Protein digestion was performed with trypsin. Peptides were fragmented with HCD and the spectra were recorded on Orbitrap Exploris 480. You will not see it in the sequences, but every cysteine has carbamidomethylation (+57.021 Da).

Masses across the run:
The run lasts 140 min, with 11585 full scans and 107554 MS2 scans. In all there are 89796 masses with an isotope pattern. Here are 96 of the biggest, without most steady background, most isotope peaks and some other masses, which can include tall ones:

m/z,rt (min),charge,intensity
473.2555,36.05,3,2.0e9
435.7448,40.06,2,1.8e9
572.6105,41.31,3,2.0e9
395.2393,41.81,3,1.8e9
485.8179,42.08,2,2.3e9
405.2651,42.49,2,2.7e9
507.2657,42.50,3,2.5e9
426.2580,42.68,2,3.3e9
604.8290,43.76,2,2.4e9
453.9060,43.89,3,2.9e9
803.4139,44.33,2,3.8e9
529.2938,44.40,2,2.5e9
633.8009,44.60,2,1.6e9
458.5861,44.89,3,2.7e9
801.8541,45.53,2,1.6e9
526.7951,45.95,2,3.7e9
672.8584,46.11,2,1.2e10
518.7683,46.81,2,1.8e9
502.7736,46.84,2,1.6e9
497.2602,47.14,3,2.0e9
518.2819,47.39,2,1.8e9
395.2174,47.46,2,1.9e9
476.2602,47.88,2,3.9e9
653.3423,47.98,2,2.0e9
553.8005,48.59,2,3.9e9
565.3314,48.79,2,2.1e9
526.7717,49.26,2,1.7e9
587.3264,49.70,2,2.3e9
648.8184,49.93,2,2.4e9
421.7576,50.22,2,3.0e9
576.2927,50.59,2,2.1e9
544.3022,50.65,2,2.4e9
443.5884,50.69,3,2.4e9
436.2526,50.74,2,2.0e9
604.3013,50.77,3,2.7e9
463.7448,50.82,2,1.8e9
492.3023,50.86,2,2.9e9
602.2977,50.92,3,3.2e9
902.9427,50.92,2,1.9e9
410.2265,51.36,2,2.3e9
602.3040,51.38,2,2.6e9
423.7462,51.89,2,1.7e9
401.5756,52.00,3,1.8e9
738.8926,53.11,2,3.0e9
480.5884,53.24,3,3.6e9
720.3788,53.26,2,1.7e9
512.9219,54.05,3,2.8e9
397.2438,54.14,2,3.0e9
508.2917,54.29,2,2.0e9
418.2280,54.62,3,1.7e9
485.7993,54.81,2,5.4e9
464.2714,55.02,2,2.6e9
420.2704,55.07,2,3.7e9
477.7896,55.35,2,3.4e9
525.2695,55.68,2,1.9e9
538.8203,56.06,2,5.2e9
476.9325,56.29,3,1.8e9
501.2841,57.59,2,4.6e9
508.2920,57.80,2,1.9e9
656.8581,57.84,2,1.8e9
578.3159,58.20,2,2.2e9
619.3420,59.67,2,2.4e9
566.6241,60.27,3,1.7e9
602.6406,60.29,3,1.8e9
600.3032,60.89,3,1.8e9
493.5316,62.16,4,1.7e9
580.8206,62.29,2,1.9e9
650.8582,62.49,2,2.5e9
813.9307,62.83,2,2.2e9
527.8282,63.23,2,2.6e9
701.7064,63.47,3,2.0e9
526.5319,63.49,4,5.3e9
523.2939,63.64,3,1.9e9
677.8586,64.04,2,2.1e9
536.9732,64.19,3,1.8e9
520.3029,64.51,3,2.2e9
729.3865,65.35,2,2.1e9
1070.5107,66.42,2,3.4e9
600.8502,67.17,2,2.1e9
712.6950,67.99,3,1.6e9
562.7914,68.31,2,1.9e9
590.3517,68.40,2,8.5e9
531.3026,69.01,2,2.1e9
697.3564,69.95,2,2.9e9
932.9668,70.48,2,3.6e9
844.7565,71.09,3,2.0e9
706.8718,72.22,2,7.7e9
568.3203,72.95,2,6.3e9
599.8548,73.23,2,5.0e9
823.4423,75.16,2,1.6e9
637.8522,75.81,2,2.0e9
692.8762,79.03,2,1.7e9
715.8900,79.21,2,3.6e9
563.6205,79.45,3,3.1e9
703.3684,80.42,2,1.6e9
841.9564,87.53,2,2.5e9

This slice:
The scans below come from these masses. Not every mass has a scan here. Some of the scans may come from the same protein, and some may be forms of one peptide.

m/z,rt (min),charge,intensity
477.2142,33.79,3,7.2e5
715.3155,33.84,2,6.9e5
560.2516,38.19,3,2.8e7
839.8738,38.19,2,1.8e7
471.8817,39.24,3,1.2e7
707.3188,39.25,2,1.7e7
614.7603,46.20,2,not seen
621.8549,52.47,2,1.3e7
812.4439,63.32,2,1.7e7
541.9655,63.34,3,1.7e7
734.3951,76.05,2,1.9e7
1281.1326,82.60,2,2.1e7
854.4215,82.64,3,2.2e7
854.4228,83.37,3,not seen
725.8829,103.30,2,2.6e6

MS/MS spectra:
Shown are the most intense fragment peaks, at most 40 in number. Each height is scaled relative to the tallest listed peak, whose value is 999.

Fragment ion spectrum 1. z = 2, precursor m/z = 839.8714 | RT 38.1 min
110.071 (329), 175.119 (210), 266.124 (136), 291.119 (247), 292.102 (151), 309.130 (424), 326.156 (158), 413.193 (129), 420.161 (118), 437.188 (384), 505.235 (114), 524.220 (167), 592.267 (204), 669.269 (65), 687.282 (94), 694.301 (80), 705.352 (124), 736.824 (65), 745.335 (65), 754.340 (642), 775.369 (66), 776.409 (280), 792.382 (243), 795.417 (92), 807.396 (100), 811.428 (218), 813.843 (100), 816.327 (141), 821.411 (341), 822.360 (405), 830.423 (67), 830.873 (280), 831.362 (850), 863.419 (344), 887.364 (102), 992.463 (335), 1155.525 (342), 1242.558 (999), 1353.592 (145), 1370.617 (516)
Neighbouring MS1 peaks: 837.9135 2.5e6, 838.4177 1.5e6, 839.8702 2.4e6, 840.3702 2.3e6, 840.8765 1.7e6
Peptide candidates:
#1 GNHQSYEASLSGGTDR [very strong, 99%]
Protein: SusC/RagA family TonB-linked outer membrane protein (DWX27_19520, A0A415N0U0, Bacteroides intestinalis)
Peaks accounted for:
ion	m/z
y1	175.119
y5	505.235
y6	592.267
y7	705.352
y8	792.382
y9	863.419
y10	992.463
y11	1155.525
y12	1242.558
y13	1370.617
y14^2+	754.340
b3	309.130
b4	437.188
b5	524.220
b6	687.282
b7	816.327
b8	887.364
y13-17	1353.592
y14-18^2+	745.335
b3-18	291.119
b3-17	292.102
b4-17	420.161
b6-18	669.269
precursor-18^2+	830.873
precursor-17^2+	831.362
int. HQ	266.124
imm. H	110.071

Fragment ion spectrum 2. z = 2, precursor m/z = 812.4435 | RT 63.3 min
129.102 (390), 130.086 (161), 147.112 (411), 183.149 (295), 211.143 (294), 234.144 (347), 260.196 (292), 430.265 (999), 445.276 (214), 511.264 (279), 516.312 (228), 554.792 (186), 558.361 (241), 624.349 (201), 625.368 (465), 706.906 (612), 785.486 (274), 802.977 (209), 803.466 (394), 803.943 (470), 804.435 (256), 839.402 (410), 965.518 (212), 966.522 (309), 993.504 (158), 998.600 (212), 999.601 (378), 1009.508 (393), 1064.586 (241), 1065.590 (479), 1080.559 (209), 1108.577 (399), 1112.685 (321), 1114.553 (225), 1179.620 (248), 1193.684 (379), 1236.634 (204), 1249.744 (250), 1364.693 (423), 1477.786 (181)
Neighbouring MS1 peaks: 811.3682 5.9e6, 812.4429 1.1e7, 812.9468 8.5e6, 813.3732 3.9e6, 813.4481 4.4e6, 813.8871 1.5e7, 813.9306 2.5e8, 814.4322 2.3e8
Peptide candidates:
#1 RQYIYDGLVAGQIK [very strong, 99%]
Protein: SusC/RagA family TonB-linked outer membrane protein (DWX27_19520, A0A415N0U0, Bacteroides intestinalis)
Peaks accounted for:
ion	m/z
y1	147.112
y2	260.196
y4	445.276
y5	516.312
y8	785.486
b6	839.402
b8	1009.508
b9	1108.577
b9^2+	554.792
b10	1179.620
b11	1236.634
b12	1364.693
b13	1477.786
y1-18	129.102
y1-17	130.086

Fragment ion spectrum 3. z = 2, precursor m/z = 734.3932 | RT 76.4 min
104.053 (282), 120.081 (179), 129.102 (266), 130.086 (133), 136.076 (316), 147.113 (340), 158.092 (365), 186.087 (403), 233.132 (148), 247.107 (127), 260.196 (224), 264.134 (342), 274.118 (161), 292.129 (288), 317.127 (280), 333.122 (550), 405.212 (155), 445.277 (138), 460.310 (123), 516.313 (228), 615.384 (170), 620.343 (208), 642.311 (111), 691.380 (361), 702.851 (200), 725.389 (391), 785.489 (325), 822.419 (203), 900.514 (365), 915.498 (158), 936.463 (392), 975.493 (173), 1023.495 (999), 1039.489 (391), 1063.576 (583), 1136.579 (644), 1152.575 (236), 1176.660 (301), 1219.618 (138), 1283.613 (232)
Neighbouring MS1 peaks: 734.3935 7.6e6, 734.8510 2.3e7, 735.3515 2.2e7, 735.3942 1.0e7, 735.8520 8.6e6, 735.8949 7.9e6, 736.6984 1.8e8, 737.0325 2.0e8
Compared with scan 2, this peptide measures about 156.10 Da lighter. The peaks in common include that scan's y1, y2, y4, y5 and y8.
Peptide candidates:
#1 QYIYDGLVAGQIK [very strong, 99%]
Protein: SusC/RagA family TonB-linked outer membrane protein (DWX27_19520, A0A415N0U0, Bacteroides intestinalis)
Peaks accounted for:
ion	m/z
y1	147.113
y2	260.196
y4	445.277
y5	516.313
y6	615.384
y8	785.489
y9	900.514
y10	1063.576
y11	1176.660
b2	292.129
b3	405.212
y1-18	129.102
y1-17	130.086
b2-18	274.118
a2	264.134
precursor-18^2+	725.389
imm. Y	136.076
Likely co-fragmented peptide: NAM(+15.99)LSNMACSLIK [z=2] - b2 186.087, b3 333.122, y4 460.310, y5 620.343, y6 691.380, y7 822.419, y8 936.463, y9 1023.495, y10 1136.579, y11 1283.613

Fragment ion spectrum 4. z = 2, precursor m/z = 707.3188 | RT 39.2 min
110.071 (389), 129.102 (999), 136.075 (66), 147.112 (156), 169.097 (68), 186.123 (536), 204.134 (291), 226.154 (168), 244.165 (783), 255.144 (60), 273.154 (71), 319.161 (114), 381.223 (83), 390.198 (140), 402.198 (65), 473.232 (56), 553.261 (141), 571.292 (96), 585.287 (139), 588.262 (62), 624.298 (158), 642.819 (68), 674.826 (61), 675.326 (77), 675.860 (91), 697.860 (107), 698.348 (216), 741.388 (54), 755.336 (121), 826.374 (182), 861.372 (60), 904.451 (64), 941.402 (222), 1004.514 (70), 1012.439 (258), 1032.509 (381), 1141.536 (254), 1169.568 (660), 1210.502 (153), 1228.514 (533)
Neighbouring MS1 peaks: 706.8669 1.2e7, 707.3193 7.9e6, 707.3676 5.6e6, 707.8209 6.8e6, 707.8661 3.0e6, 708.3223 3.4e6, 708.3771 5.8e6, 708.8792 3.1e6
Peptide candidates:
#1 GKSEADAMAYADGK [very strong, 99%]
Protein: SusC/RagA family TonB-linked outer membrane protein (DWX27_19520, A0A415N0U0, Bacteroides intestinalis)
Peaks accounted for:
ion	m/z
y1	147.112
y2	204.134
y3	319.161
y4	390.198
y5	553.261
y6	624.298
y7	755.336
y8	826.374
y9	941.402
y10	1012.439
y12	1228.514
b2	186.123
b3	273.154
b4	402.198
b5	473.232
b6	588.262
b9	861.372
b12	1210.502
y1-18	129.102
b2-17	169.097
b3-18	255.144
imm. Y	136.075
Likely co-fragmented peptide: INLRDEYQHPK [z=2] - y2 244.165, y3 381.223, b6 741.388, b7 904.451, b8 1032.509, b9 1169.568

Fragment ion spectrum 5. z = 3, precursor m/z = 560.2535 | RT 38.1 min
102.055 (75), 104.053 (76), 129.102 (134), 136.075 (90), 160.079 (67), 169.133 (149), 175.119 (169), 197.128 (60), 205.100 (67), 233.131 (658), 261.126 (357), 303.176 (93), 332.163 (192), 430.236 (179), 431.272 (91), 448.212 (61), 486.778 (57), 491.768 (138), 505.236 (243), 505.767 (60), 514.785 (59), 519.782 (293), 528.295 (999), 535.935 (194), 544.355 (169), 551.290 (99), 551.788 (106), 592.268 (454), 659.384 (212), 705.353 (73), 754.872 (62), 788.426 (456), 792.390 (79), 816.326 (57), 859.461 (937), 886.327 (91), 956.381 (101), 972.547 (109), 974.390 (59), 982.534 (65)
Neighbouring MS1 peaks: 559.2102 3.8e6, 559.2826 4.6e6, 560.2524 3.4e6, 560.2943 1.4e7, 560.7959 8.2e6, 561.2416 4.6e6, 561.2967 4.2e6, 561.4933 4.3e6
Same neutral mass as scan 1, in a different charge state and at about the same time. Recurring here: that scan's b7, y1, y5, y6, y7 and y8.
Peptide candidates:
#1 GNHQSYEASLSGGTDR [strong, 90%]
Protein: SusC/RagA family TonB-linked outer membrane protein (DWX27_19520, A0A415N0U0, Bacteroides intestinalis)
Peaks accounted for:
ion	m/z
y1	175.119
y4	448.212
y5	505.236
y6	592.268
y7	705.353
y8	792.390
b7	816.326
b9	974.390
b9-18	956.381
imm. E	102.055
imm. Y	136.075
Likely co-fragmented peptide: M(+15.99)LAEDLKQR [z=2] - b2 261.126, y2 303.176, b3 332.163, y3 431.272, y4 544.355, y5 659.384, y6 788.426, y7 859.461, y8 972.547

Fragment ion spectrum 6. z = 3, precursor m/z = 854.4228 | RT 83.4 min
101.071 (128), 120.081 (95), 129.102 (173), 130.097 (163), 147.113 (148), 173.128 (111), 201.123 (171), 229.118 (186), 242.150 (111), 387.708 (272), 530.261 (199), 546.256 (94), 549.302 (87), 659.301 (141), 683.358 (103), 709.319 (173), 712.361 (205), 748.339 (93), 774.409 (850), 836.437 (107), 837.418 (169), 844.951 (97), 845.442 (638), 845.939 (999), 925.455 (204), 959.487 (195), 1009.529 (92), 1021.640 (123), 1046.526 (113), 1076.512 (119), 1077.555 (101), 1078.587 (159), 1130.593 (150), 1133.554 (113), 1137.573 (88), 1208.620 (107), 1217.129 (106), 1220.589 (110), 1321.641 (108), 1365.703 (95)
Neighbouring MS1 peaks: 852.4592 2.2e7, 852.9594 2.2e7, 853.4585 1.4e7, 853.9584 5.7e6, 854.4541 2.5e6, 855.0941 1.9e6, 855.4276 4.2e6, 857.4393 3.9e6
Peptide candidates:
#1 DLLQGNAPGVQFTSSSGQPGASSSLR [strong, 90%]
Protein: SusC/RagA family TonB-linked outer membrane protein (DWX27_19520, A0A415N0U0, Bacteroides intestinalis)
Peaks accounted for:
ion	m/z
y5	549.302
y8	774.409
y8^2+	387.708
y10	959.487
y11	1046.526
y12	1133.554
y13	1220.589
y14	1321.641
y19^2+	925.455
b2	229.118
b7	712.361
a2	201.123
imm. Q	101.071
imm. F	120.081

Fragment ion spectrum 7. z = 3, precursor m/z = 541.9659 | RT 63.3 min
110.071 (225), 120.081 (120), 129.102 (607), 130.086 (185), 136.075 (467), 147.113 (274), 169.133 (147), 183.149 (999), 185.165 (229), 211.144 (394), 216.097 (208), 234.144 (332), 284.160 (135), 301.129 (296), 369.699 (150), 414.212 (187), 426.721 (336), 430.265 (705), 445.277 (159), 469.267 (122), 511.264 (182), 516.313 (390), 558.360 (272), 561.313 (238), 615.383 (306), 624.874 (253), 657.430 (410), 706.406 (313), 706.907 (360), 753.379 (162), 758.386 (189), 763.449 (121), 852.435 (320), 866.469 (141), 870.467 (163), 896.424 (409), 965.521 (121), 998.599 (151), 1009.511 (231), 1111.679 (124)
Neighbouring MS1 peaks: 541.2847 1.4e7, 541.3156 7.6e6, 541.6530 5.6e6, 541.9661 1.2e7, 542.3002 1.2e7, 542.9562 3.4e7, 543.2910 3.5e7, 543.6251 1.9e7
Same neutral mass as scan 2, in a different charge state and at about the same time. Shared peaks include that scan's b8, y1, y4 and y5.
Peptide candidates:
#1 RQYIYDGLVAGQIK [strong, 90%]
Protein: SusC/RagA family TonB-linked outer membrane protein (DWX27_19520, A0A415N0U0, Bacteroides intestinalis)
Peaks accounted for:
ion	m/z
y1	147.113
y4	445.277
y5	516.313
y6	615.383
b4	561.313
b7	896.424
b8	1009.511
y1-18	129.102
y1-17	130.086
imm. Y	136.075

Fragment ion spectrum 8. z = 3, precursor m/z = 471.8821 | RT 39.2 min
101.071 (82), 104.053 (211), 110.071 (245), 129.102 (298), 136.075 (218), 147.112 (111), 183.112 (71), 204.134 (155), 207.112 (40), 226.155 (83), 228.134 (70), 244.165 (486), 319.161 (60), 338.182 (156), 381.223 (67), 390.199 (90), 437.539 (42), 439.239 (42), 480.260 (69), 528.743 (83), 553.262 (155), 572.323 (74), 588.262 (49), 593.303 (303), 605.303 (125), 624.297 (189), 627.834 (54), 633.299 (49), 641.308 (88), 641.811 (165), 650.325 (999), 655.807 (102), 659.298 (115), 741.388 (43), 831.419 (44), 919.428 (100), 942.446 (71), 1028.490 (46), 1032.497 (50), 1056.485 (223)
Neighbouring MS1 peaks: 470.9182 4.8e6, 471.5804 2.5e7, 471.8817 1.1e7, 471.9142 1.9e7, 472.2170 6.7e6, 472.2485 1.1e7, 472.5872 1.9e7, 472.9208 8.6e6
The same neutral mass as scan 4, in a different charge state and at about the same time. Shared peaks include scan 4's b6, y1, y2, y3, y4, y5 and y6.
Peptide candidates:
#1 GKSEADAMAYADGK [very strong, 99%]
Protein: SusC/RagA family TonB-linked outer membrane protein (DWX27_19520, A0A415N0U0, Bacteroides intestinalis)
Peaks accounted for:
ion	m/z
y1	147.112
y2	204.134
y3	319.161
y4	390.199
y5	553.262
y6	624.297
b6	588.262
b7	659.298
y1-18	129.102
imm. M	104.053
imm. Y	136.075

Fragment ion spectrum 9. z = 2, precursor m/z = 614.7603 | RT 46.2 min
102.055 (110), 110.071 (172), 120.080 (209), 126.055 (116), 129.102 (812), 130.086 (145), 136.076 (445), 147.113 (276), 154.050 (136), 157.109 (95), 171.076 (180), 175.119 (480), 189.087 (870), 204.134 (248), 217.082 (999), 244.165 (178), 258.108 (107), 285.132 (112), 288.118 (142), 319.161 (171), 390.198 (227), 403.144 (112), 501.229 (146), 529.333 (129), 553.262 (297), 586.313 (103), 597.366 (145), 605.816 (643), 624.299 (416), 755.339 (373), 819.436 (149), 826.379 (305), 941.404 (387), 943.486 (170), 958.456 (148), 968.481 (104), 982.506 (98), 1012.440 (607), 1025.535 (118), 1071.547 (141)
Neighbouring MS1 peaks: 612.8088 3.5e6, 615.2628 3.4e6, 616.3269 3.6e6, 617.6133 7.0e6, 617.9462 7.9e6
Compared with scan 4, the neutral mass is about 185.12 Da lighter. Shared peaks include that scan's y3, y4, y5, y6, y7, y8, y9 and y10. Shifted by that mass: that scan's b4 to 217.082 (b2 here), b5 to 288.118 (b3 here), b6 to 403.144 (b4 here).
Peptide candidates:
#1 SEADAMAYADGK [very strong, 99%]
Protein: SusC/RagA family TonB-linked outer membrane protein (DWX27_19520, A0A415N0U0, Bacteroides intestinalis)
Peaks accounted for:
ion	m/z
y1	147.113
y2	204.134
y3	319.161
y4	390.198
y5	553.262
y6	624.299
y7	755.339
y8	826.379
y9	941.404
y10	1012.440
b2	217.082
b3	288.118
b4	403.144
y1-18	129.102
y1-17	130.086
a2	189.087
int. ADA	258.108
imm. E	102.055
imm. Y	136.076
Likely co-fragmented peptide: RIGESIYYAR [z=2] - y1 175.119, b7 819.436, y8 958.456, b8 982.506, y9 1071.547

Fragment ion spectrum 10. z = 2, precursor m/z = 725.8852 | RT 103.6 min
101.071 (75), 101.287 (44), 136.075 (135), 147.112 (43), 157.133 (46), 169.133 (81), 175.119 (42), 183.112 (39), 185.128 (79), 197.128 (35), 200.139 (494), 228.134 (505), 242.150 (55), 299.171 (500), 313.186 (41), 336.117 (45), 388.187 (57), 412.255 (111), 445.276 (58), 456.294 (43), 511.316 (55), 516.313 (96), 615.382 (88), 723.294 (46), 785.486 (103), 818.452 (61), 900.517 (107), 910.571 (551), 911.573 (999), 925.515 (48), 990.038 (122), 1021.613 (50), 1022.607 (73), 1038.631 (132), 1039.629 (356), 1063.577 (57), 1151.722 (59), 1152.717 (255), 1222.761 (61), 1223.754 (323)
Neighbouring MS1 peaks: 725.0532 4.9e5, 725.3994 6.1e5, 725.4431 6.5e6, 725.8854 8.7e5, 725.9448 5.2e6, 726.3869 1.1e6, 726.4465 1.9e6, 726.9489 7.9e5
Relative to scan 3, this peptide measures about 17.02 Da lighter. Shared peaks include that scan's y1, y4, y5, y6, y8, y9 and y10. Moved by the same mass: scan 3's b3 to 388.187.
Peptide candidates:
#1 (-17.03)-QYIYDGLVAGQIK [strong, 90%]
Protein: SusC/RagA family TonB-linked outer membrane protein (DWX27_19520, A0A415N0U0, Bacteroides intestinalis)
Peaks accounted for:
ion	m/z
y1	147.112
y4	445.276
y5	516.313
y6	615.382
y8	785.486
y9	900.517
y10	1063.577
b3	388.187
b6	723.294
imm. Q	101.071
imm. Y	136.075
Likely co-fragmented peptide: NIALQPLEVIIAR [z=2] - y1 175.119, b2 228.134, b3 299.171, b4 412.255, y8 910.571, y9 1038.631

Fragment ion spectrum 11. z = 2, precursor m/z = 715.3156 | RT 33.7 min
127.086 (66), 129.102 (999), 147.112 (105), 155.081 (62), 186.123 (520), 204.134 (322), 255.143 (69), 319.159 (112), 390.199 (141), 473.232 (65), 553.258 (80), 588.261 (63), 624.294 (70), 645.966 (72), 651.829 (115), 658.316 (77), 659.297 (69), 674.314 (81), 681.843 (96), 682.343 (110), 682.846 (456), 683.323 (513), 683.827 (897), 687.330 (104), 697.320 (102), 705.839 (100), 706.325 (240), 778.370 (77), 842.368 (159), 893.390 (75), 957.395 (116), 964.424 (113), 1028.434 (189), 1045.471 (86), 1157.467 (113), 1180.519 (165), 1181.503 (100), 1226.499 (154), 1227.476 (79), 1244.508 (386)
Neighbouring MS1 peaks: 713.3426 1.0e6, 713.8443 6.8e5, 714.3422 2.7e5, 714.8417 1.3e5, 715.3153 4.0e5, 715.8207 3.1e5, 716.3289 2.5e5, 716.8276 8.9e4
Compared with scan 8, the neutral mass is about 15.99 Da heavier. The peaks in common include that scan's b6, b7, y1, y2, y3, y4, y5 and y6.
Peptide candidates:
#1 GKSEADAM(+15.99)AYADGK [very strong, 99%]
Protein: SusC/RagA family TonB-linked outer membrane protein (DWX27_19520, A0A415N0U0, Bacteroides intestinalis)
Peaks accounted for:
ion	m/z
y1	147.112
y2	204.134
y3	319.159
y4	390.199
y5	553.258
y6	624.294
y8	842.368
y9	957.395
y10	1028.434
y11	1157.467
y12	1244.508
b2	186.123
b5	473.232
b6	588.261
b7	659.297
b12	1226.499
y1-18	129.102
y8-64	778.370
y12-17	1227.476
b3-18	255.143

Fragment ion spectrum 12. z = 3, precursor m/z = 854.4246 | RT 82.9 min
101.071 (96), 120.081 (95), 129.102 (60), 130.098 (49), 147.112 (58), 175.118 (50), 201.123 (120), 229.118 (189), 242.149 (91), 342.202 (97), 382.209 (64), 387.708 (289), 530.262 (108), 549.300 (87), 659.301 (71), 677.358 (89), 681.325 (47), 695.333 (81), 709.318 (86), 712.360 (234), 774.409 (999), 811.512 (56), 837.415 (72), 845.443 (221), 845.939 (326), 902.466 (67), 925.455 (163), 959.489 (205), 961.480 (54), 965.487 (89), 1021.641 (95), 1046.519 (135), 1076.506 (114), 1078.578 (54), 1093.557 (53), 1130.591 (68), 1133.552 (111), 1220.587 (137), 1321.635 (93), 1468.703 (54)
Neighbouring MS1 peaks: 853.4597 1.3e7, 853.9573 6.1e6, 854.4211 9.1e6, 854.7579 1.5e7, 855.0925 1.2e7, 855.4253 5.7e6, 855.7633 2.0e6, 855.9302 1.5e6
Same precursor as scan 6 and at about the same time. Shared peaks include scan 6's y8, y8^2+, y10, y11, y12, y13, y14 and y19^2+.
Peptide candidates:
#1 DLLQGNAPGVQFTSSSGQPGASSSLR [very strong, 99%]
Protein: SusC/RagA family TonB-linked outer membrane protein (DWX27_19520, A0A415N0U0, Bacteroides intestinalis)
Peaks accounted for:
ion	m/z
y1	175.118
y5	549.300
y7	677.358
y8	774.409
y8^2+	387.708
y9	902.466
y10	959.489
y11	1046.519
y12	1133.552
y13	1220.587
y14	1321.635
y15	1468.703
y19^2+	925.455
b2	229.118
b3	342.202
b7	712.360
b11	1093.557
b7-17	695.333
a2	201.123
int. LQ	242.149
int. PGVQ	382.209
imm. Q	101.071
imm. F	120.081

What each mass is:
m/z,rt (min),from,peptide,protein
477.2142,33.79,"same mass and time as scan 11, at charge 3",GKSEADAM(+15.99)AYADGK,SusC/RagA family TonB-linked outer membrane protein (A0A415N0U0)
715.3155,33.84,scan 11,GKSEADAM(+15.99)AYADGK,SusC/RagA family TonB-linked outer membrane protein (A0A415N0U0)
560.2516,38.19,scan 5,GNHQSYEASLSGGTDR,SusC/RagA family TonB-linked outer membrane protein (A0A415N0U0)
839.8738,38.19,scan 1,GNHQSYEASLSGGTDR,SusC/RagA family TonB-linked outer membrane protein (A0A415N0U0)
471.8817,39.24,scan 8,GKSEADAMAYADGK,SusC/RagA family TonB-linked outer membrane protein (A0A415N0U0)
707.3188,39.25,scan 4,GKSEADAMAYADGK,SusC/RagA family TonB-linked outer membrane protein (A0A415N0U0)
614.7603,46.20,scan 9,SEADAMAYADGK,SusC/RagA family TonB-linked outer membrane protein (A0A415N0U0)
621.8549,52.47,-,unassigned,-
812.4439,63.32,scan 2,RQYIYDGLVAGQIK,SusC/RagA family TonB-linked outer membrane protein (A0A415N0U0)
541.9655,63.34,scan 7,RQYIYDGLVAGQIK,SusC/RagA family TonB-linked outer membrane protein (A0A415N0U0)
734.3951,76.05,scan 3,QYIYDGLVAGQIK,SusC/RagA family TonB-linked outer membrane protein (A0A415N0U0)
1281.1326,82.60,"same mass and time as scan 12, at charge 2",DLLQGNAPGVQFTSSSGQPGASSSLR,SusC/RagA family TonB-linked outer membrane protein (A0A415N0U0)
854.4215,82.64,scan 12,DLLQGNAPGVQFTSSSGQPGASSSLR,SusC/RagA family TonB-linked outer membrane protein (A0A415N0U0)
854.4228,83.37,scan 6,DLLQGNAPGVQFTSSSGQPGASSSLR,SusC/RagA family TonB-linked outer membrane protein (A0A415N0U0)
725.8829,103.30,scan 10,(-17.03)-QYIYDGLVAGQIK,SusC/RagA family TonB-linked outer membrane protein (A0A415N0U0)

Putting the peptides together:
- Scans 1, 2, 3, 4, 5, 6, 7, 8, 9, 10, 11 and 12: 6 peptides of SusC/RagA family TonB-linked outer membrane protein (DWX27_19520, A0A415N0U0, Bacteroides intestinalis). These scans cover residues 246-271, 381-394, 396-409 and 432-447 of its 1118 residues.